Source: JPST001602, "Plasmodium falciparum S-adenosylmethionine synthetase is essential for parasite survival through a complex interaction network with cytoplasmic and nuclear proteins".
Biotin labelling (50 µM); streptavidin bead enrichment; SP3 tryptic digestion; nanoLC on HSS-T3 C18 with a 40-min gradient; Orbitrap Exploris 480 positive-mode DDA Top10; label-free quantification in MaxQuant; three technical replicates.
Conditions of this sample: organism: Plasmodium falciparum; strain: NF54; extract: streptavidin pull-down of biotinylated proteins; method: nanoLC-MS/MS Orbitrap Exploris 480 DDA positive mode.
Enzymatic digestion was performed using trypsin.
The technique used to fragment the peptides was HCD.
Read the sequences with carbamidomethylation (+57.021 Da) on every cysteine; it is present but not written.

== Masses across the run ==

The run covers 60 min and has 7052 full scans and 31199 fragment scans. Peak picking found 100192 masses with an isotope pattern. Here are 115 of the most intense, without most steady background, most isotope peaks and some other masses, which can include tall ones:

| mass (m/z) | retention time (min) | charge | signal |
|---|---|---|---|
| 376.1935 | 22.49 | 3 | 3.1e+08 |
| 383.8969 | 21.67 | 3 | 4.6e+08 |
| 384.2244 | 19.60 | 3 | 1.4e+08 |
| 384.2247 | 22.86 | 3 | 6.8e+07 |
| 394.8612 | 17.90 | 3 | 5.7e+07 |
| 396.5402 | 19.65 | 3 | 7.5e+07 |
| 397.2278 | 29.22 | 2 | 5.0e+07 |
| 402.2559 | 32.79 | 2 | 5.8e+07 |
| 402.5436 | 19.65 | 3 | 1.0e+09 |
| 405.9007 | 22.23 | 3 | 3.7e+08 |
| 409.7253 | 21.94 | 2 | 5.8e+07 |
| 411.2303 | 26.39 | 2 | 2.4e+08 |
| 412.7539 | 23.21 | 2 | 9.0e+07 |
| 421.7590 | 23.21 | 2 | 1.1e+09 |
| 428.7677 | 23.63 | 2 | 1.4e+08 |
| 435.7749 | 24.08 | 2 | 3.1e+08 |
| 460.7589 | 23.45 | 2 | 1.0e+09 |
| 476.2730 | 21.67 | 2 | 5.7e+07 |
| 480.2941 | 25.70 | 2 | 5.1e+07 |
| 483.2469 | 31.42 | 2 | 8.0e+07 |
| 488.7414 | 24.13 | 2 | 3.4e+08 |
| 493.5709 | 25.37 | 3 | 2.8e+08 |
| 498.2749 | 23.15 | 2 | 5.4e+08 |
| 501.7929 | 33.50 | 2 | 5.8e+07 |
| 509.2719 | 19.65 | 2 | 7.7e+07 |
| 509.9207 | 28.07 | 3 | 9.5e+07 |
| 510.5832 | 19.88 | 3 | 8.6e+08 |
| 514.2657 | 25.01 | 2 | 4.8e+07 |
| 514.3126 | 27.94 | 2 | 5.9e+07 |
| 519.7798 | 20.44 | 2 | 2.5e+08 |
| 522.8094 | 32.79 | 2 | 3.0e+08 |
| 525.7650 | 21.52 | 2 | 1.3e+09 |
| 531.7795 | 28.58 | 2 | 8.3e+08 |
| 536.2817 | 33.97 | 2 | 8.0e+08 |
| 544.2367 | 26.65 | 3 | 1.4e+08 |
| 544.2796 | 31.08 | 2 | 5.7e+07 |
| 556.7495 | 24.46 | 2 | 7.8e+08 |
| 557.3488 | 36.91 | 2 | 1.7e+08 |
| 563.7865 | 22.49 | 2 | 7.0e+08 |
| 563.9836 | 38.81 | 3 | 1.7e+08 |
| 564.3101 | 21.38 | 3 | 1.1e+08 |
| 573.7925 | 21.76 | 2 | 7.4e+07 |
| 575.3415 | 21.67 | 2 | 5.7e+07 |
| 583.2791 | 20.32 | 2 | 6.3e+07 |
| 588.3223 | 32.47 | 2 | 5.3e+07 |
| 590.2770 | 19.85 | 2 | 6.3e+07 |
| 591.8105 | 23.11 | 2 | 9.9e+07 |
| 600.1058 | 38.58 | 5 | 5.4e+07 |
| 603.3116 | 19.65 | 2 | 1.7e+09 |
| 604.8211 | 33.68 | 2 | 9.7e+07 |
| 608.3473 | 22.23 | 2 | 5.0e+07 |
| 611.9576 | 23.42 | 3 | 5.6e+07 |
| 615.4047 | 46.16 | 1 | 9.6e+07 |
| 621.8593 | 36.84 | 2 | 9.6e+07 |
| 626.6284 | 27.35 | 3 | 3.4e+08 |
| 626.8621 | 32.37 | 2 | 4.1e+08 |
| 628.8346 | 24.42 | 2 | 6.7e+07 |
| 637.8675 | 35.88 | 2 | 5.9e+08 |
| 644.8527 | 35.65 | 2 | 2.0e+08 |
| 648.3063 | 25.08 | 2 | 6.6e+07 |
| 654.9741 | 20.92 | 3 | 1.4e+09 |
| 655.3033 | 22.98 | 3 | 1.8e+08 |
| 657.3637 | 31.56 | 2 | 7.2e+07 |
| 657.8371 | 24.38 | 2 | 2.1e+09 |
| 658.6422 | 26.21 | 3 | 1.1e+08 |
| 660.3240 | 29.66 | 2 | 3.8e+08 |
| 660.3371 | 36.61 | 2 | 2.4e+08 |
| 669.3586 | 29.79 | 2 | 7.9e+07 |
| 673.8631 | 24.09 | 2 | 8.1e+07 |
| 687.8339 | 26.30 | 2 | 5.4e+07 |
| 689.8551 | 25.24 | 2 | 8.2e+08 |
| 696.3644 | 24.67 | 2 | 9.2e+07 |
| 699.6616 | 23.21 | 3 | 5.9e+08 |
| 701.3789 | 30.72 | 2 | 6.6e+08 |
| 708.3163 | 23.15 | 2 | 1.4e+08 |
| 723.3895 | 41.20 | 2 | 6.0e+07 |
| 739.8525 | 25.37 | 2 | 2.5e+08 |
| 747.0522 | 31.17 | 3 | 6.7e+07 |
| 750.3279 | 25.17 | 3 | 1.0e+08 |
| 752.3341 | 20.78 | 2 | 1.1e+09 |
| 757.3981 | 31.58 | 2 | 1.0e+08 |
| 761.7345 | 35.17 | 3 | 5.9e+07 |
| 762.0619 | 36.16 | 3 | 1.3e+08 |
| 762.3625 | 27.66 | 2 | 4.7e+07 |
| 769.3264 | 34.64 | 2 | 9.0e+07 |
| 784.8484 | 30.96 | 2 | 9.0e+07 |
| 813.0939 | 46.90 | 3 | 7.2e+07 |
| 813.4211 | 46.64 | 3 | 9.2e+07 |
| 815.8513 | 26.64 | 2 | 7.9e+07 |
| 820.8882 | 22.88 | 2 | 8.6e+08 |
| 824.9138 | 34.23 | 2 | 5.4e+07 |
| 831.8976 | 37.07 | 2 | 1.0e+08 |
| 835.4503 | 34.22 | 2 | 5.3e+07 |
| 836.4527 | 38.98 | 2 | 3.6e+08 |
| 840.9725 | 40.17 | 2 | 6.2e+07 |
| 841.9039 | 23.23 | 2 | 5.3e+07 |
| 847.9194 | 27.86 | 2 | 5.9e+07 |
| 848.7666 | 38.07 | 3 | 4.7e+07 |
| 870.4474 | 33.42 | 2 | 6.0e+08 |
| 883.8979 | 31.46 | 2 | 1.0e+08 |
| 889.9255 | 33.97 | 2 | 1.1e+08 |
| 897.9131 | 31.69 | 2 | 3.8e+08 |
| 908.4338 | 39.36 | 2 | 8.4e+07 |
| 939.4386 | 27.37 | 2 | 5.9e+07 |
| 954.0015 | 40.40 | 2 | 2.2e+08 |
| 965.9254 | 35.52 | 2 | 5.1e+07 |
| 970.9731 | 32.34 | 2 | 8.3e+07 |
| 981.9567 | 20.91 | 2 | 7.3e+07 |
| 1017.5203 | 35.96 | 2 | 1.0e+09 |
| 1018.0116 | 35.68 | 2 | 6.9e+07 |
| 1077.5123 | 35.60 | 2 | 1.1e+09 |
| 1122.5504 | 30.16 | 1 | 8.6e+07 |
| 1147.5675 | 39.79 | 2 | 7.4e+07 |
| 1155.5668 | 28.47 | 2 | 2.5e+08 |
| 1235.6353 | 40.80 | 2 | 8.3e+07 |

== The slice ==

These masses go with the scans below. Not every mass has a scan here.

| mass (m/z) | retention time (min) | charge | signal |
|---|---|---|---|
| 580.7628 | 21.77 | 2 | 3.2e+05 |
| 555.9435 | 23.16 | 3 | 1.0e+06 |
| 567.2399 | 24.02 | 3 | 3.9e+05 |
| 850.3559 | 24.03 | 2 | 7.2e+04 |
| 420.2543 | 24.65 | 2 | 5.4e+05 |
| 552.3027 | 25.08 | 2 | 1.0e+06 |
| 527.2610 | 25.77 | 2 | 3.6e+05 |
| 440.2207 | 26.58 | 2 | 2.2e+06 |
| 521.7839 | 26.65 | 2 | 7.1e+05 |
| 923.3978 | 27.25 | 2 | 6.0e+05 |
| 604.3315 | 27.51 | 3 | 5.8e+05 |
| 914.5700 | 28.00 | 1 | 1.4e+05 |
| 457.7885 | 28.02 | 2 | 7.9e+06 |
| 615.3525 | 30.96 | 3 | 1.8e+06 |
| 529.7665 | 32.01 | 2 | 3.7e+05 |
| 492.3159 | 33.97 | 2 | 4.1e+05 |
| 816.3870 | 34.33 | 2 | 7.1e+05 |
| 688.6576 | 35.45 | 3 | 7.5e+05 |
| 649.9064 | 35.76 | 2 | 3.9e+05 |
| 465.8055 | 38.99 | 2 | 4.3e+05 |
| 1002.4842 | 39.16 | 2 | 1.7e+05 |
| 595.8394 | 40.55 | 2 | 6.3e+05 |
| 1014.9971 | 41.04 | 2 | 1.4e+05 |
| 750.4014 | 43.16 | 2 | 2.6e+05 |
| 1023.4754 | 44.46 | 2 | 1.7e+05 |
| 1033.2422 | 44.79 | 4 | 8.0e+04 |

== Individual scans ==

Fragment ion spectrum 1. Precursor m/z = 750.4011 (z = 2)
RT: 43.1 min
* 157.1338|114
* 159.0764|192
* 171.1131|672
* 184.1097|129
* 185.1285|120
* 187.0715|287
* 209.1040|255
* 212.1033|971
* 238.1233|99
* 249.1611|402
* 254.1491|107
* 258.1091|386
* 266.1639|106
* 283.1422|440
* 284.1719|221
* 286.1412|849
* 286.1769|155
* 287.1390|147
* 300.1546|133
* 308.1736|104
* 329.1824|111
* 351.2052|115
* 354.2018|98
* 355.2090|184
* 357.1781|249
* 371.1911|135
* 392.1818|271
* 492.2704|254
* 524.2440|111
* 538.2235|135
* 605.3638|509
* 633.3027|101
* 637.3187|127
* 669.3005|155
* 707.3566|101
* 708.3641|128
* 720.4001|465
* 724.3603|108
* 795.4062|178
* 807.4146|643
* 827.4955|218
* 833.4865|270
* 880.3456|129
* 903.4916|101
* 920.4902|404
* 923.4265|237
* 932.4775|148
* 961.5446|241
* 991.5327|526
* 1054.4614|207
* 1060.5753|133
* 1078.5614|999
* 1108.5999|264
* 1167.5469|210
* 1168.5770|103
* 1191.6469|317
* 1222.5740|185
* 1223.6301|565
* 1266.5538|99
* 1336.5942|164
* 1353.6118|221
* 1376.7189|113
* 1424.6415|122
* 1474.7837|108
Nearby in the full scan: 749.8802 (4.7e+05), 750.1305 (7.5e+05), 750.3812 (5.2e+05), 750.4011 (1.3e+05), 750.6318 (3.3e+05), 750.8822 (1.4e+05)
Suggested sequence: LYDFQIDVLAFR
ID confidence: probable, 90%
Ion assignments: {"1223.6301": "y_10", "720.4001": "y_6", "249.1611": "a_2", "392.1818": "b_3", "833.4865": "y_7", "1108.5999": "y_9", "961.5446": "y_8"}
Likely co-fragmented peptide: VADALTNAVAHVDDMPNALSALSDLHAHK (4+), giving b_2 171.1131, y_2 284.1719, b_3 286.1412, y_3 355.2090, b_4 357.1781, y_8 920.4902, y_9 991.5327, y_10 1078.5614, y_11 1191.6469, y_13 1376.7189

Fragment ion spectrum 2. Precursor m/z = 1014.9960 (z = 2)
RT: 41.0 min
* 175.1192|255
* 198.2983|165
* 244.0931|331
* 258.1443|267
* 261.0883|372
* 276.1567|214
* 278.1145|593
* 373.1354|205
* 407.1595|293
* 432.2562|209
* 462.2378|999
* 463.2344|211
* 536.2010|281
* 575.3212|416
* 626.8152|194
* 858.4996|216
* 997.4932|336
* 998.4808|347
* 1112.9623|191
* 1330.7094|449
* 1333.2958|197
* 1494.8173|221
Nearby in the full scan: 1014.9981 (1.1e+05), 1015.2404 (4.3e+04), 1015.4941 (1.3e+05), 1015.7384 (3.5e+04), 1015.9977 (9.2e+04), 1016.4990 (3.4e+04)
Suggested sequence: YNEEYLNNMGLLIWEK
ID confidence: secure, 99%
Ion assignments: {"462.2378": "y_3", "278.1145": "b_2", "575.3212": "y_4", "261.0883": "b_2-NH3", "244.0931": "int. NE", "407.1595": "b_3", "536.2010": "b_4", "258.1443": "y_2-H2O", "276.1567": "y_2", "373.1354": "int. NEE"}

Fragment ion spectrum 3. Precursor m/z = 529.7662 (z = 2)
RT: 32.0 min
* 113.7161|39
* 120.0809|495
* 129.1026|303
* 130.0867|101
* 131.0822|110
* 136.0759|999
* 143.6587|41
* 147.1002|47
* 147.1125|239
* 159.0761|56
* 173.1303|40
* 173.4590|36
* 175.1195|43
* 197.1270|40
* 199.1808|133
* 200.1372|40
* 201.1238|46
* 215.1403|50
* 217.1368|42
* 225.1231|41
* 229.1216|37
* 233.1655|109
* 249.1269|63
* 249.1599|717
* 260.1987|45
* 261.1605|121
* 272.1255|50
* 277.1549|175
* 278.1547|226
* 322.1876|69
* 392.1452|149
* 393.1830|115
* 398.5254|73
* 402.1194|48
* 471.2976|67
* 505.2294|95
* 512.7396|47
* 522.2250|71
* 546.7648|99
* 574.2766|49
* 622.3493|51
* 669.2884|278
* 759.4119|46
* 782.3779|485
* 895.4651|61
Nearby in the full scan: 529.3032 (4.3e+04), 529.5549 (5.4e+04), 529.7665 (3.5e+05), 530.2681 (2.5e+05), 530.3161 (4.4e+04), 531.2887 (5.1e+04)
Suggested sequence: YIIFEDMK
ID confidence: secure, 99%
Ion assignments: {"136.0759": "imm. Y", "249.1599": "a_2", "120.0809": "imm. F", "782.3779": "y_6", "129.1026": "y_1-H2O", "669.2884": "y_5", "147.1125": "y_1", "278.1547": "y_2", "277.1549": "b_2", "392.1452": "int. FED", "261.1605": "int. IF", "393.1830": "y_3", "233.1655": "int. IF-CO", "130.0867": "y_1-NH3", "505.2294": "int. IFED", "522.2250": "y_4", "895.4651": "y_7"}

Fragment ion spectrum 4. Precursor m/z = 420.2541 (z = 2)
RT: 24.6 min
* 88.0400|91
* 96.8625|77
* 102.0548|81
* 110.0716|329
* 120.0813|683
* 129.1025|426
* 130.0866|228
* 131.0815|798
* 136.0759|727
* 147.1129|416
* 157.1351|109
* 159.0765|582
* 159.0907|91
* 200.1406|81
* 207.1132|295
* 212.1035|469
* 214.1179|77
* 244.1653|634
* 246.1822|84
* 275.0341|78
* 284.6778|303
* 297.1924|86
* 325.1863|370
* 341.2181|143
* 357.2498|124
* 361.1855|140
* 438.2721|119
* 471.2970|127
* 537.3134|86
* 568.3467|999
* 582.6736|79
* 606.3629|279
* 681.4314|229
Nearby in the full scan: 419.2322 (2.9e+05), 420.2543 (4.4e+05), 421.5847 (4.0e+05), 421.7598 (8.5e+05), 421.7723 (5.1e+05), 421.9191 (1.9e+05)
Suggested sequence: SALPNLPK
ID confidence: secure, 99%
Ion assignments: {"568.3467": "y_5", "131.0815": "a_2", "244.1653": "y_2", "159.0765": "b_2", "212.1035": "int. PN", "129.1025": "y_1-H2O", "147.1129": "y_1", "325.1863": "int. LPN", "284.6778": "y_5++", "681.4314": "y_6", "130.0866": "y_1-NH3", "341.2181": "y_6++", "471.2970": "y_4", "357.2498": "y_3", "438.2721": "int. LPNL"}

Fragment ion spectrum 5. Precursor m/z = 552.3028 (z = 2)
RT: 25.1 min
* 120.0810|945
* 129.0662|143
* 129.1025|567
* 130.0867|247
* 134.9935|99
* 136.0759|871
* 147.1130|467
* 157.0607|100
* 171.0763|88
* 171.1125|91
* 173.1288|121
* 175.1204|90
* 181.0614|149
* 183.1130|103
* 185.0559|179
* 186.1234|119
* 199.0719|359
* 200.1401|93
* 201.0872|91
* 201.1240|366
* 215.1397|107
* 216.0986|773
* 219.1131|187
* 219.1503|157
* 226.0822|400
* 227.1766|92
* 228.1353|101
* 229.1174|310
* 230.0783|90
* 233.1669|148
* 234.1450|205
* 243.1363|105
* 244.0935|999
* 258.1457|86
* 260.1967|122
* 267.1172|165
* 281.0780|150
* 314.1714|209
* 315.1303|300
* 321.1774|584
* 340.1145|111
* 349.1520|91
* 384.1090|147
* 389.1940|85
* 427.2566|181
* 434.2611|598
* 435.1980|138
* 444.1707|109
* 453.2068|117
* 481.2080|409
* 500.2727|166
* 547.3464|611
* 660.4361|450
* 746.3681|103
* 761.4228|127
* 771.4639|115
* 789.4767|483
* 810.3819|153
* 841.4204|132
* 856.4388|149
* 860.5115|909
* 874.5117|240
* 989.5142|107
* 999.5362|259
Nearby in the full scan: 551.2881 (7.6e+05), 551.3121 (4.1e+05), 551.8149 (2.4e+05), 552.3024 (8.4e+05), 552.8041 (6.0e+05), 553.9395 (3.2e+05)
Suggested sequence: NEAEIILSSK
ID confidence: secure, 99%
Ion assignments: {"244.0935": "b_2", "860.5115": "y_8", "216.0986": "a_2", "547.3464": "y_5", "434.2611": "y_4", "321.1774": "y_3", "129.1025": "y_1-H2O", "789.4767": "y_7", "147.1130": "y_1", "660.4361": "y_6", "226.0822": "b_2-H2O", "201.1240": "int. LS", "315.1303": "b_3", "130.0867": "y_1-NH3", "314.1714": "int. AEI", "234.1450": "y_2", "427.2566": "int. AEII", "173.1288": "int. LS-CO", "771.4639": "y_7-H2O", "444.1707": "b_4", "215.1397": "int. EI-CO", "243.1363": "int. EI", "183.1130": "int. LS-H2O", "227.1766": "int. II", "201.0872": "int. EA"}

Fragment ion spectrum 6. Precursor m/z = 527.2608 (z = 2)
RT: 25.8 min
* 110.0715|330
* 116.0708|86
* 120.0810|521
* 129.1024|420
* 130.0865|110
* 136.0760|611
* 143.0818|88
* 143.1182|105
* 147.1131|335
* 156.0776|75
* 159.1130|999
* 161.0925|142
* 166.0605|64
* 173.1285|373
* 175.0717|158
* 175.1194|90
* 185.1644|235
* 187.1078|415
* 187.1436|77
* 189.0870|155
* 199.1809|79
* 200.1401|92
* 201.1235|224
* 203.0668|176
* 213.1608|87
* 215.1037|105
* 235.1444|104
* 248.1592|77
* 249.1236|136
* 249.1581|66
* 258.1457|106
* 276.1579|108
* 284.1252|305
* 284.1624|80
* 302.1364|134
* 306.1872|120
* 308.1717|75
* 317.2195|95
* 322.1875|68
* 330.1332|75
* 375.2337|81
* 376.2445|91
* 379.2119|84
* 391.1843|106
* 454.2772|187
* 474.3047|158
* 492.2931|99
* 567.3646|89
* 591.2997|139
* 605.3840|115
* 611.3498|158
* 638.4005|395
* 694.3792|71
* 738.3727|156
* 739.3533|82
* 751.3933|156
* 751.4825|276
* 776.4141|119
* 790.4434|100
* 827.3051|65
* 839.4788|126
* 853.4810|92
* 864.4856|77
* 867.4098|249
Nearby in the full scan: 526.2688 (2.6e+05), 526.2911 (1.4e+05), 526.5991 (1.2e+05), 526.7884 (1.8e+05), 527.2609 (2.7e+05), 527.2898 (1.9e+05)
Suggested sequence: SVEFSLDEK
ID confidence: secure, 99%
Ion assignments: {"159.1130": "a_2", "120.0810": "imm. F", "129.1024": "y_1-H2O", "187.1078": "b_2", "147.1131": "y_1", "867.4098": "y_7", "738.3727": "y_6", "591.2997": "y_5", "130.0865": "y_1-NH3", "276.1579": "y_2", "391.1843": "y_3", "258.1457": "y_2-H2O"}

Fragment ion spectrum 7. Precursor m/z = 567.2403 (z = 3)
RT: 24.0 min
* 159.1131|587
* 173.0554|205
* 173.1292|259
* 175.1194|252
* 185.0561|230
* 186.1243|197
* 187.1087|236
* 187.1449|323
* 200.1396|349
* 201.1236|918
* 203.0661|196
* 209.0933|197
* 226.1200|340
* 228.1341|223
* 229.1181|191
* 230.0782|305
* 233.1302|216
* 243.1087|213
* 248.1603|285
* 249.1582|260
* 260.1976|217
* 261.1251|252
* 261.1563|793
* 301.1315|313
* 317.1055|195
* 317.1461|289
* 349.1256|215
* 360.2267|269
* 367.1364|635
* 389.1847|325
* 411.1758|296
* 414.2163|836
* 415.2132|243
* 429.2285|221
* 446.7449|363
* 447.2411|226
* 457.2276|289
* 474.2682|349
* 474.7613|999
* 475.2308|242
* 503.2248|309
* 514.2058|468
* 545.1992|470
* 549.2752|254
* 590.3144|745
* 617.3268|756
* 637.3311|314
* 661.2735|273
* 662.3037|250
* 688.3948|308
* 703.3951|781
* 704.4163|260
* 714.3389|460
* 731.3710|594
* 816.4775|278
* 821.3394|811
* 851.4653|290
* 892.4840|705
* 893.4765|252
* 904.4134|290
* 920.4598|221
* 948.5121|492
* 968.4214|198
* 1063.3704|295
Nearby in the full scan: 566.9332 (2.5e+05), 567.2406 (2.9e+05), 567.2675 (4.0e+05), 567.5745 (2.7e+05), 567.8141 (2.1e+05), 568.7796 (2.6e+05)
Suggested sequence: DNHFFGDDDYNVNK
ID confidence: secure, 99%
Ion assignments: {"261.1563": "y_2", "367.1364": "b_3", "514.2058": "b_4", "474.2682": "y_4", "637.3311": "y_5", "230.0782": "b_2", "1063.3704": "b_9", "661.2735": "b_5", "360.2267": "y_3", "349.1256": "b_3-H2O"}
Likely co-fragmented peptide: YIHYEDFNDNQIK (3+), giving y_2 260.1976, b_3 414.2163, y_5 617.3268, y_6 731.3710, b_7 968.4214

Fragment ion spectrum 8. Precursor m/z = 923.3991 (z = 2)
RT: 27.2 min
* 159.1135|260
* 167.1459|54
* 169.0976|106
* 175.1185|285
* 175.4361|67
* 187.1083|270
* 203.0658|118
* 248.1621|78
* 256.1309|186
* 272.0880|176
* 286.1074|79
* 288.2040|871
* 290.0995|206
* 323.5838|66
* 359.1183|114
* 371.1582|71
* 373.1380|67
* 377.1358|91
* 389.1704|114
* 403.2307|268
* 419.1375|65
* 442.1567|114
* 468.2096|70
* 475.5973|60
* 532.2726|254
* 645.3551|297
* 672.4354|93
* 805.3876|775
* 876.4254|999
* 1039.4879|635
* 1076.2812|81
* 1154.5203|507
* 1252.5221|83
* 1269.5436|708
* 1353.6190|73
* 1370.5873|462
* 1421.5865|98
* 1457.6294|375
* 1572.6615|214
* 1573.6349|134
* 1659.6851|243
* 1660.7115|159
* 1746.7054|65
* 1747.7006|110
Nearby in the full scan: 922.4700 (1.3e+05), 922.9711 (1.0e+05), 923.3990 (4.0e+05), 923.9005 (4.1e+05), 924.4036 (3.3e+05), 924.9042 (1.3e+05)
Suggested sequence: none found

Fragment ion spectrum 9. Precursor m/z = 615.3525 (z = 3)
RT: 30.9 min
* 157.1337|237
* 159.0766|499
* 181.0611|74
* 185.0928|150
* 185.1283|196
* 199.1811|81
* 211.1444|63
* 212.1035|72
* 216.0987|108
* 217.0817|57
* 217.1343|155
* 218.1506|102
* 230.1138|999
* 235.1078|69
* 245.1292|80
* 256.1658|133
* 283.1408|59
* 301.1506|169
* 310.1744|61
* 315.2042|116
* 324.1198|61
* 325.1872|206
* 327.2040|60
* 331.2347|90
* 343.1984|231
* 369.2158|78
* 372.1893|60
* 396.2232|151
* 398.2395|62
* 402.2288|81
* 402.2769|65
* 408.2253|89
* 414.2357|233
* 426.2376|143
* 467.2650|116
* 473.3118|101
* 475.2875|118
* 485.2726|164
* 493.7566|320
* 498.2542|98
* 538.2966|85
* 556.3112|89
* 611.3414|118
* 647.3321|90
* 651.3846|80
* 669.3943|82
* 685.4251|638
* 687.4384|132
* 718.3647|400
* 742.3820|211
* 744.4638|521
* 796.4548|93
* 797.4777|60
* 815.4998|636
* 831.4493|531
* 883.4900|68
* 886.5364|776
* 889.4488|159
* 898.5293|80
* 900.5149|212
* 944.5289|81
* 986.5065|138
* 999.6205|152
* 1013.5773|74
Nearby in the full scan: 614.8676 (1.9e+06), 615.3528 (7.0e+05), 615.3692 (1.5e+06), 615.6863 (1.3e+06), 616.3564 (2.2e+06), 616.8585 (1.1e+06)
Suggested sequence: GGGPQHLAILSQPINTIK
ID confidence: probable, 90%
Ion assignments: {"685.4251": "y_6", "831.4493": "b_9", "718.3647": "b_8", "900.5149": "y_8", "475.2875": "y_4", "796.4548": "y_7-NH3", "647.3321": "b_7", "944.5289": "b_10", "883.4900": "y_8-NH3", "398.2395": "y_7-H2O++"}
Likely co-fragmented peptide: EDPFMLSTYK (2+), giving y_2 310.1744, y_4 498.2542, y_5 611.3414, y_6 742.3820, y_7 889.4488, y_8 986.5065

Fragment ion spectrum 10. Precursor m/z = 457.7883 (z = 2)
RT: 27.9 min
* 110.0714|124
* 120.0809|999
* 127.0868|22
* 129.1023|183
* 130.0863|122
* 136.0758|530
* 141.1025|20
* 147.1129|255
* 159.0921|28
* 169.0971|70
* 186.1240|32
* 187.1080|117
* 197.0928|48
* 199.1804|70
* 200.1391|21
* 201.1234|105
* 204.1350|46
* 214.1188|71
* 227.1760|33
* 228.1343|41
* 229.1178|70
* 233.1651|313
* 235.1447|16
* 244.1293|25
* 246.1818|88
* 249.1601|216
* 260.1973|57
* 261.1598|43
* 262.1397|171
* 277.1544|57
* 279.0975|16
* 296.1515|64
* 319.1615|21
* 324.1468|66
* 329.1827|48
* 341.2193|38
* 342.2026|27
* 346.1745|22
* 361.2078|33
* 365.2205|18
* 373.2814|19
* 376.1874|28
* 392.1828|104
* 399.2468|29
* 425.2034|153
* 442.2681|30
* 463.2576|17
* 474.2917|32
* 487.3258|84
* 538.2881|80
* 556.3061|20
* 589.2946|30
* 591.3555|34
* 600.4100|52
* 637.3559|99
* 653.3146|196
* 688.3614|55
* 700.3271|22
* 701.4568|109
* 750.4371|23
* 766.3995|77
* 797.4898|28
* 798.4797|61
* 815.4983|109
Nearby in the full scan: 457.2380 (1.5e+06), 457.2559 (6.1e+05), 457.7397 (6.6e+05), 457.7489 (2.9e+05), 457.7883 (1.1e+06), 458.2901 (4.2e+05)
Suggested sequence: VNTINLLK
ID confidence: secure, 99%
Ion assignments: {"147.1129": "y_1", "129.1023": "y_1-H2O", "130.0863": "y_1-NH3", "701.4568": "y_6", "815.4983": "y_7", "487.3258": "y_4", "214.1188": "b_2", "798.4797": "y_7-NH3", "260.1973": "y_2", "600.4100": "y_5", "197.0928": "b_2-NH3", "329.1827": "int. NTI", "341.2193": "int. INL", "186.1240": "a_2", "442.2681": "int. TINL", "399.2468": "y_7-H2O++", "797.4898": "y_7-H2O", "373.2814": "y_3"}

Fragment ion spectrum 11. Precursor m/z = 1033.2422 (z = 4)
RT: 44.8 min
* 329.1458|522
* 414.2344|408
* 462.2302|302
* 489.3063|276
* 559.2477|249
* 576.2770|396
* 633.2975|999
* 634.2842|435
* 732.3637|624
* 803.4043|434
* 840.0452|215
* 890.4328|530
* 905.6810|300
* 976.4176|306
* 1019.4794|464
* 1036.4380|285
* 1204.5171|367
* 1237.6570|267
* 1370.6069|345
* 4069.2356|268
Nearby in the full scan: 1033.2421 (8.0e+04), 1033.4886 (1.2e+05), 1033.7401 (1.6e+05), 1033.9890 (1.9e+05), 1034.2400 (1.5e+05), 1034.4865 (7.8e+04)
Suggested sequence: unidentified

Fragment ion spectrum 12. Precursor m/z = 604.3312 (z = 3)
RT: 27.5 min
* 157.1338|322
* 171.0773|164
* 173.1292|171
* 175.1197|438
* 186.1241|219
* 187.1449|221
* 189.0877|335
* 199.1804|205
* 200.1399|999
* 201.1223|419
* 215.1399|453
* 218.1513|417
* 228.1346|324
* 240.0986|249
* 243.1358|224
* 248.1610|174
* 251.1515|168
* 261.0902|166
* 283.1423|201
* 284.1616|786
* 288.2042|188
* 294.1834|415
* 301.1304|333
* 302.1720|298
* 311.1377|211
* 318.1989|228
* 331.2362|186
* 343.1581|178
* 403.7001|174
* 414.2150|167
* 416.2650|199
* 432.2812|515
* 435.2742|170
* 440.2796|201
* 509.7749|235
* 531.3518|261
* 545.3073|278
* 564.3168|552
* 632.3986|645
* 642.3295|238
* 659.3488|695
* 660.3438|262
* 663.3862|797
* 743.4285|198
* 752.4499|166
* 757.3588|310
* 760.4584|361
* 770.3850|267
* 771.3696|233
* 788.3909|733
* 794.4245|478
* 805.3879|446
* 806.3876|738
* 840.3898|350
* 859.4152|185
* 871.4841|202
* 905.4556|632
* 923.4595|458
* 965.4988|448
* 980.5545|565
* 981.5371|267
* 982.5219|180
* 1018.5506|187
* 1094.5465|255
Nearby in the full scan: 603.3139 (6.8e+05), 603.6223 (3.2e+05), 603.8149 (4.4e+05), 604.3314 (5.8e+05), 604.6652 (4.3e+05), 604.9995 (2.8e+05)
Suggested sequence: AILHEVMEQQTVTIAK
ID confidence: secure, 99%
Ion assignments: {"200.1399": "y_2-H2O", "663.3862": "b_6", "284.1616": "int. TVT-H2O", "632.3986": "y_6", "905.4556": "b_8-H2O", "564.3168": "b_5", "432.2812": "y_4", "794.4245": "b_7", "923.4595": "b_8", "201.1223": "y_2-NH3", "218.1513": "y_2", "760.4584": "y_7", "157.1338": "a_2", "302.1720": "int. TVT", "531.3518": "y_5", "871.4841": "y_8-NH3", "743.4285": "y_7-NH3", "331.2362": "y_3", "435.2742": "b_4"}
Likely co-fragmented peptide: YHLDLDTYENEQIR (3+), giving y_1 175.1197, y_2 288.2042, b_2 301.1304, b_3 414.2150, y_3 416.2650, y_4 545.3073, b_5 642.3295, y_5 659.3488, b_6 757.3588, y_6 788.3909

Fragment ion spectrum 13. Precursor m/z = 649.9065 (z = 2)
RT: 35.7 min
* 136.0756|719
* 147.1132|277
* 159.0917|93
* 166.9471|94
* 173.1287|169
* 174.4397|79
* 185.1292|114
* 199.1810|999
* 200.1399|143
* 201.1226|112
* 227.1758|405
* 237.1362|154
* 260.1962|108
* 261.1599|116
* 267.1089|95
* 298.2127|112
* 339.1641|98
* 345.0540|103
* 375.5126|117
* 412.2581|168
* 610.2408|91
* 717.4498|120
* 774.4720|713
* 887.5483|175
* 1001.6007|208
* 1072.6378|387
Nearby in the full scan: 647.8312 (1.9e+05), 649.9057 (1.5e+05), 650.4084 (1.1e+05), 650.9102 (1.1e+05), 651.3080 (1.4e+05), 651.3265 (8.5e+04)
Suggested sequence: IIANIGSGISILK
ID confidence: secure, 99%
Ion assignments: {"199.1810": "a_2", "774.4720": "y_8", "227.1758": "b_2", "1072.6378": "y_11", "147.1132": "y_1", "1001.6007": "y_10", "173.1287": "int. IS-CO", "412.2581": "b_4", "717.4498": "y_7", "185.1292": "int. IA", "298.2127": "b_3", "201.1226": "int. IS", "260.1962": "y_2"}

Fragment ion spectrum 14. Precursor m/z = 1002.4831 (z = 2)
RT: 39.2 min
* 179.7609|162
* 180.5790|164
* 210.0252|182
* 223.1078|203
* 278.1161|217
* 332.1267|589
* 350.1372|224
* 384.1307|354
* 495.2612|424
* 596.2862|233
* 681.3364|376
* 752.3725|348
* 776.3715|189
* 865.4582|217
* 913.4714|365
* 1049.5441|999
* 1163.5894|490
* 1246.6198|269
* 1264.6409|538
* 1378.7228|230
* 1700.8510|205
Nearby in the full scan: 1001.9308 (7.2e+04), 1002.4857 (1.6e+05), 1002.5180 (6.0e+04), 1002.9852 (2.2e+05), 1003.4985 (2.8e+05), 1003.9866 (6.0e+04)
Suggested sequence: DSFYNLTNPSIAWSFNK
ID confidence: secure, 99%
Ion assignments: {"1049.5441": "y_9", "332.1267": "b_3-H2O", "1264.6409": "y_11", "1163.5894": "y_10", "495.2612": "y_4", "681.3364": "y_5", "752.3725": "y_6", "1246.6198": "y_11-H2O", "350.1372": "b_3", "278.1161": "int. YN", "865.4582": "y_7"}

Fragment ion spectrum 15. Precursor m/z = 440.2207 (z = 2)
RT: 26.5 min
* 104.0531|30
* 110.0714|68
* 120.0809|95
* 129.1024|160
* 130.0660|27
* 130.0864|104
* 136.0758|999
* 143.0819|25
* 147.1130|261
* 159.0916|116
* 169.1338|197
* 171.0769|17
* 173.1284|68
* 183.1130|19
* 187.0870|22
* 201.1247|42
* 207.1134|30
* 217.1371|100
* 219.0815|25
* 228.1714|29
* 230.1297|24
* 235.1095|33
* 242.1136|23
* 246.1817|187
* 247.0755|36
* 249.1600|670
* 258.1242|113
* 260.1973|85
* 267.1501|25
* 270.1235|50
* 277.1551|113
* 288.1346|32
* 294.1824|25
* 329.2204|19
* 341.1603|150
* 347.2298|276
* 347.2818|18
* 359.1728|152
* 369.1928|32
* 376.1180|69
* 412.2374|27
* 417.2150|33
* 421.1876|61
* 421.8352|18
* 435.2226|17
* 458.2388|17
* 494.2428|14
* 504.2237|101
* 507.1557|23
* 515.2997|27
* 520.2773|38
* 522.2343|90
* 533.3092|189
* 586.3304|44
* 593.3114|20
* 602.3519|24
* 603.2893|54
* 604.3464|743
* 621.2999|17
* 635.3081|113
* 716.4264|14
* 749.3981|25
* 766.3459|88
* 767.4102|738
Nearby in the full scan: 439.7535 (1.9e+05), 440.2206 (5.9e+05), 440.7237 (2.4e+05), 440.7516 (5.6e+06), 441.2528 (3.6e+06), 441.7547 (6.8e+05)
Suggested sequence: LMDMELK
ID confidence: probable, 90%
Ion assignments: {"147.1130": "y_1", "129.1024": "y_1-H2O", "635.3081": "y_5", "130.0864": "y_1-NH3", "217.1371": "a_2", "766.3459": "y_6", "260.1973": "y_2", "520.2773": "y_4", "104.0531": "imm. M"}

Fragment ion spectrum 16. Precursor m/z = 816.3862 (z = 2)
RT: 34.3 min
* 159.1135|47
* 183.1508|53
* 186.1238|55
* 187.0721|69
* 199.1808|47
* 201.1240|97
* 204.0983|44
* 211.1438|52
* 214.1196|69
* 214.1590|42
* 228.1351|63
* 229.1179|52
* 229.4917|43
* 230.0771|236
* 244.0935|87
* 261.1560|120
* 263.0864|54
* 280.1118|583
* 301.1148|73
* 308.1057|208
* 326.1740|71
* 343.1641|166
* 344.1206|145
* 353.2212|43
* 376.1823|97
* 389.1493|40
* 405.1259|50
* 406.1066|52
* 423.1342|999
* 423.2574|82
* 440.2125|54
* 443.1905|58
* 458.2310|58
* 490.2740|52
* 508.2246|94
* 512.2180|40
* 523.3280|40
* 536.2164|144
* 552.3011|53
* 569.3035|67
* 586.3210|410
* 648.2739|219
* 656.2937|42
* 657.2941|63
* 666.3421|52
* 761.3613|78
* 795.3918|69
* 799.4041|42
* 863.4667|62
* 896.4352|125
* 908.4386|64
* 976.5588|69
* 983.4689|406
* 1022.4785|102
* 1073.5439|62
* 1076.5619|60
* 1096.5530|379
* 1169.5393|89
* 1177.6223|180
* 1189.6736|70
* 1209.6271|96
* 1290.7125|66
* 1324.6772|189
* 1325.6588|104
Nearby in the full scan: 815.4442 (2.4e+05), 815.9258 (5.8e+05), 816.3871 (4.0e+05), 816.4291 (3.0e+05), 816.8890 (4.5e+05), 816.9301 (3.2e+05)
Suggested sequence: CFDILSTENEYIK
ID confidence: secure, 99%
Ion assignments: {"423.1342": "b_3", "280.1118": "a_2", "983.4689": "y_8", "1096.5530": "y_9", "308.1057": "b_2", "1324.6772": "y_11", "536.2164": "b_4", "896.4352": "y_7", "201.1240": "int. LS", "1209.6271": "y_10", "508.2246": "a_4", "244.0935": "int. EN", "423.2574": "y_3", "795.3918": "y_6", "440.2125": "y_7-NH3++", "552.3011": "y_4", "666.3421": "y_5", "229.1179": "int. DI", "405.1259": "b_3-H2O"}
Likely co-fragmented peptide: DNNVNVIYIPLDNK (2+), giving b_2 230.0771, y_2 261.1560, b_3 344.1206, y_3 376.1823, b_4 443.1905, y_5 586.3210

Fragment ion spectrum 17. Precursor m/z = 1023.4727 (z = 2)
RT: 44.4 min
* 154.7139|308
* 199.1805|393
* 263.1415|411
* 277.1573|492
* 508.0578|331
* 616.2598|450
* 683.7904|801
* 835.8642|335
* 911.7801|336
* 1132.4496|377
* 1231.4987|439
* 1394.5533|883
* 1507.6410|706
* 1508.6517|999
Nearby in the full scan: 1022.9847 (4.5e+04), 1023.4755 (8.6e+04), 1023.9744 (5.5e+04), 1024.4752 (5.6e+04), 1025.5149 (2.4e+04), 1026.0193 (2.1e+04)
Suggested sequence: VGDIEFHACSDYIYLLM
ID confidence: probable, 90%
Ion assignments: {"1508.6517": "b_13 isotope", "1394.5533": "b_12", "1507.6410": "b_13", "616.2598": "b_11++", "1231.4987": "b_11", "263.1415": "y_2", "835.8642": "b_14++"}

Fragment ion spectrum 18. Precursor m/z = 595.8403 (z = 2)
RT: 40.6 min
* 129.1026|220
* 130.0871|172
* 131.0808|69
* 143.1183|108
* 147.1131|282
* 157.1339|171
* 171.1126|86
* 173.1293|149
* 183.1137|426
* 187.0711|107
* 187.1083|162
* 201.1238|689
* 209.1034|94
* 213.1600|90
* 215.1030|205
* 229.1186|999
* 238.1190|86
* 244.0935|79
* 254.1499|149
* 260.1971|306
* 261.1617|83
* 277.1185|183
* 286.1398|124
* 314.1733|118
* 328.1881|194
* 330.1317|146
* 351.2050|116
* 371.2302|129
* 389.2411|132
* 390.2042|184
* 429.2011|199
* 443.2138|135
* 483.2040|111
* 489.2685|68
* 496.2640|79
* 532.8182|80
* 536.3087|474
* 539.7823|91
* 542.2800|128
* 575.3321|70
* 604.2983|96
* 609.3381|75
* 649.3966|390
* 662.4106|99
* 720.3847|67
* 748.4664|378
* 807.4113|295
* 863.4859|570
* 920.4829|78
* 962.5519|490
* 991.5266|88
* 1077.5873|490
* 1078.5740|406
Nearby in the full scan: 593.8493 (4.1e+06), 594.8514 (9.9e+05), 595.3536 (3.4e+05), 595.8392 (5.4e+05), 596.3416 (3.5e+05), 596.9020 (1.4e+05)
Suggested sequence: IDVDVIFEIK
ID confidence: secure, 99%
Ion assignments: {"229.1186": "b_2", "201.1238": "a_2", "863.4859": "y_7", "962.5519": "y_8", "1077.5873": "y_9", "536.3087": "y_4", "649.3966": "y_5", "748.4664": "y_6", "260.1971": "y_2", "147.1131": "y_1", "129.1026": "y_1-H2O", "215.1030": "int. DV", "429.2011": "int. DVDV", "328.1881": "b_3", "390.2042": "int. IFE", "277.1185": "int. FE", "130.0871": "y_1-NH3", "187.1083": "int. DV-CO", "330.1317": "int. DVD", "443.2138": "b_4", "389.2411": "y_3", "371.2302": "y_3-H2O", "542.2800": "b_5", "314.1733": "int. VDV", "213.1600": "int. VI", "261.1617": "int. IF", "489.2685": "int. VIFE"}

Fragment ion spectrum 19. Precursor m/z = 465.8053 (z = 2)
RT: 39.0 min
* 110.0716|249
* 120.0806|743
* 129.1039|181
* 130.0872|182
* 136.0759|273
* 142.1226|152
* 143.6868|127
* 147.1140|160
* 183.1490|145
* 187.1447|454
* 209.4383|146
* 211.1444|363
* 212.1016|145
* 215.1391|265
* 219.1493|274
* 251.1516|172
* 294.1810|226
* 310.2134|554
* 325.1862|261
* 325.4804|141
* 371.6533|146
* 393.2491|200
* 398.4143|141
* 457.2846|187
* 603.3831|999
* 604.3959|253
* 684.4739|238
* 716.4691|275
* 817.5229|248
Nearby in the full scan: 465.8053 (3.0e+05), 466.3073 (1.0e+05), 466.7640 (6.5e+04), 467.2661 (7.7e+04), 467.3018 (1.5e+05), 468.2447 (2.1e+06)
Suggested sequence: LTIPLVFK
ID confidence: secure, 99%
Ion assignments: {"603.3831": "y_5", "120.0806": "imm. F", "310.2134": "b_3-H2O", "187.1447": "a_2", "211.1444": "int. IP", "716.4691": "y_6", "215.1391": "b_2", "817.5229": "y_7", "294.1810": "y_2", "393.2491": "y_3", "130.0872": "y_1-NH3", "129.1039": "y_1-H2O", "147.1140": "y_1", "183.1490": "int. IP-CO"}

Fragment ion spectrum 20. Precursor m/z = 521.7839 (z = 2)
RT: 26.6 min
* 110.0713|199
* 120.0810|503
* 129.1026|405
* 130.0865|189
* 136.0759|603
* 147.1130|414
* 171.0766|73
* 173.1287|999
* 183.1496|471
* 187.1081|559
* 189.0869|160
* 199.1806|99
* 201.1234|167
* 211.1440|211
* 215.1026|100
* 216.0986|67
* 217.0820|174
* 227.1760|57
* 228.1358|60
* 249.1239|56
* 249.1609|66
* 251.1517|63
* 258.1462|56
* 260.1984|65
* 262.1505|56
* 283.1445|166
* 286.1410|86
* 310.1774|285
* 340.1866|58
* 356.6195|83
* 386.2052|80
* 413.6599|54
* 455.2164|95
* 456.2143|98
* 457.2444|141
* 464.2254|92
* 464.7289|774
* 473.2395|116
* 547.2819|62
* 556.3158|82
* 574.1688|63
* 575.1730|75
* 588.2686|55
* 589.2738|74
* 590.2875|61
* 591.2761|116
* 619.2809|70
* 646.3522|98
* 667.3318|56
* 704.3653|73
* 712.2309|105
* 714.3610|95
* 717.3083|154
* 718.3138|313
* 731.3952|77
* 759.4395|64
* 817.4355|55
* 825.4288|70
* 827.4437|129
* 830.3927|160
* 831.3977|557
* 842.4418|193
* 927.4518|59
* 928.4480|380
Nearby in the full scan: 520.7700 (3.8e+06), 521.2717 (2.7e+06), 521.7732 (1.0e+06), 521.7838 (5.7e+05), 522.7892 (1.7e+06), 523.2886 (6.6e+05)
Suggested sequence: SLNTAVFYK
ID confidence: secure, 99%
Ion assignments: {"173.1287": "a_2", "136.0759": "imm. Y", "120.0810": "imm. F", "147.1130": "y_1", "129.1026": "y_1-H2O", "310.1774": "y_2", "842.4418": "y_7", "130.0865": "y_1-NH3", "201.1234": "b_2", "457.2444": "y_3", "556.3158": "y_4", "386.2052": "int. NTAV"}

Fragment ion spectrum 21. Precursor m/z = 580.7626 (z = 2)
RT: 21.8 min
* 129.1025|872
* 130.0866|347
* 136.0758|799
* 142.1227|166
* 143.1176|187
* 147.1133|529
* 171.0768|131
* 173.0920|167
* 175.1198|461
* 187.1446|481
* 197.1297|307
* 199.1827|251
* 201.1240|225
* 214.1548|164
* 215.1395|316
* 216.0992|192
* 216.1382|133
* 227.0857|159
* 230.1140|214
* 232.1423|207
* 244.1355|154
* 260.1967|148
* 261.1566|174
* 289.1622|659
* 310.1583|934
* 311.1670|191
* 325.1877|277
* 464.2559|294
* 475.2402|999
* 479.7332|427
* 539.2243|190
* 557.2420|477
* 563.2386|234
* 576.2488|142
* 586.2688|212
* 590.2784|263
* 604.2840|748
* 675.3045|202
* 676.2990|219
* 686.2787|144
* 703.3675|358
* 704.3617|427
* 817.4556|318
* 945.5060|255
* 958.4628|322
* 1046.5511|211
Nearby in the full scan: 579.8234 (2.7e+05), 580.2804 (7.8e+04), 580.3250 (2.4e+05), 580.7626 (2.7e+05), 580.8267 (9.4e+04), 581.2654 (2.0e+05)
Suggested sequence: SDK(+226.08)EWNR
ID confidence: probable, 90%
Ion assignments: {"475.2402": "y_3", "604.2840": "y_4", "289.1622": "y_2", "557.2420": "b_3", "175.1198": "y_1", "479.7332": "y_5++", "958.4628": "y_5", "586.2688": "y_4-H2O", "539.2243": "b_3-H2O", "686.2787": "b_4"}

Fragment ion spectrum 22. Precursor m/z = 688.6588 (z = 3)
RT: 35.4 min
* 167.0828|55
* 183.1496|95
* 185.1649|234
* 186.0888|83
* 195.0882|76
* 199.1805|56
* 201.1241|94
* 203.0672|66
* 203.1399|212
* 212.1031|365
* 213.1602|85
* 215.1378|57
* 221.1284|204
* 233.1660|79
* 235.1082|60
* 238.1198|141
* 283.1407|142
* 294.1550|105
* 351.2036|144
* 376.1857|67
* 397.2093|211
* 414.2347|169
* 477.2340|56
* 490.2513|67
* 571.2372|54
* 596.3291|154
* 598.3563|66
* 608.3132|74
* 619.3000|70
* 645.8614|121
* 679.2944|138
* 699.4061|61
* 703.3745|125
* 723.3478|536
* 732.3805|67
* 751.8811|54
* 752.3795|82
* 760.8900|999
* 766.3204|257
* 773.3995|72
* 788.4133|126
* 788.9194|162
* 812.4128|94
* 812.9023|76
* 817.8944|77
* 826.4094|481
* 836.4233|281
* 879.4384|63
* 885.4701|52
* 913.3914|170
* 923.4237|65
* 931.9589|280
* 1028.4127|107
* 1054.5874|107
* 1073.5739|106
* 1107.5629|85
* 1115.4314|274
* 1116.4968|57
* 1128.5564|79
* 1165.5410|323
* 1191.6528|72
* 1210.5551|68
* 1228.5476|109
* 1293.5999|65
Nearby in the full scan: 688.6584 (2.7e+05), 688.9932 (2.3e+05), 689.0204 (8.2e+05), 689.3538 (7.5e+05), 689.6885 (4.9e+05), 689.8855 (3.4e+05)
Suggested sequence: GHVSINDILSDFSSDDNTK
ID confidence: secure, 99%
Ion assignments: {"723.3478": "b_7", "836.4233": "b_8", "1115.4314": "y_10", "766.3204": "y_7", "913.3914": "y_8", "414.2347": "int. VSIN", "679.2944": "y_6", "1228.5476": "y_11", "1028.4127": "y_9", "294.1550": "b_3", "195.0882": "b_2", "608.3132": "b_6", "477.2340": "y_4"}

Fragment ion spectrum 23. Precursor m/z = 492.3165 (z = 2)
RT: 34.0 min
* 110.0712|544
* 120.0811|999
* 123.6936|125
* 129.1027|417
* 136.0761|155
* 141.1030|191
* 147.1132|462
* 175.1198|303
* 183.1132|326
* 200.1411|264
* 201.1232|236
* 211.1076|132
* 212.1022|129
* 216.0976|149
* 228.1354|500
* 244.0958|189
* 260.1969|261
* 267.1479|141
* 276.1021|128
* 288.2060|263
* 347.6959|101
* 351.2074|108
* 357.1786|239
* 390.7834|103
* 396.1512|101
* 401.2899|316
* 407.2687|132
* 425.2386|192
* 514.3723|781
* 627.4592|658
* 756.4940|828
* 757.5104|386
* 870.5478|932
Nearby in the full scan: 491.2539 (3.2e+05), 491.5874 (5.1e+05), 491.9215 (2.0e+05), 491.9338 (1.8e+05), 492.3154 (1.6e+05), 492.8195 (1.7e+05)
Suggested sequence: INELLILR
ID confidence: secure, 99%
Ion assignments: {"870.5478": "y_7", "756.4940": "y_6", "514.3723": "y_4", "627.4592": "y_5", "228.1354": "b_2", "401.2899": "y_3", "175.1198": "y_1", "200.1411": "a_2", "288.2060": "y_2", "357.1786": "b_3", "244.0958": "int. NE", "216.0976": "int. NE-CO", "211.1076": "b_2-NH3"}

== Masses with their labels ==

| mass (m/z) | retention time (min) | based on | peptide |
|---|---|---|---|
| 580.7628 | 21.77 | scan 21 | SDK(+226.08)EWNR |
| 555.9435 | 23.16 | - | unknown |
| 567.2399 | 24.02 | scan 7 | DNHFFGDDDYNVNK |
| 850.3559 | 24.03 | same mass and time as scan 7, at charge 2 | DNHFFGDDDYNVNK |
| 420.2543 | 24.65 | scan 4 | SALPNLPK |
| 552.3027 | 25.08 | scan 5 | NEAEIILSSK |
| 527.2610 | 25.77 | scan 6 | SVEFSLDEK |
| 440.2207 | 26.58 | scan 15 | LMDMELK |
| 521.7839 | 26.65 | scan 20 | SLNTAVFYK |
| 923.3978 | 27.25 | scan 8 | unknown |
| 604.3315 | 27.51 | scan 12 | AILHEVMEQQTVTIAK |
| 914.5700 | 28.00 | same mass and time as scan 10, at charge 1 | VNTINLLK |
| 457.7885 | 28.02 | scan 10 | VNTINLLK |
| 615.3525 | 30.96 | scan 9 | GGGPQHLAILSQPINTIK |
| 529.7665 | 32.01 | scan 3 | YIIFEDMK |
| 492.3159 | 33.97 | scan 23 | INELLILR |
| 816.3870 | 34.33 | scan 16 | CFDILSTENEYIK |
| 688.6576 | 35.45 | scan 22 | GHVSINDILSDFSSDDNTK |
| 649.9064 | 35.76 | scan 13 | IIANIGSGISILK |
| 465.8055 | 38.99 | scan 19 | LTIPLVFK |
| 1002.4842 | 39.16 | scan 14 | DSFYNLTNPSIAWSFNK |
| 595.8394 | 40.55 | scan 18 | IDVDVIFEIK |
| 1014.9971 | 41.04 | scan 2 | YNEEYLNNMGLLIWEK |
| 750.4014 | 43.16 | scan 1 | LYDFQIDVLAFR |
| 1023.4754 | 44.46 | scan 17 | VGDIEFHACSDYIYLLM |
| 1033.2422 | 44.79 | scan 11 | unknown |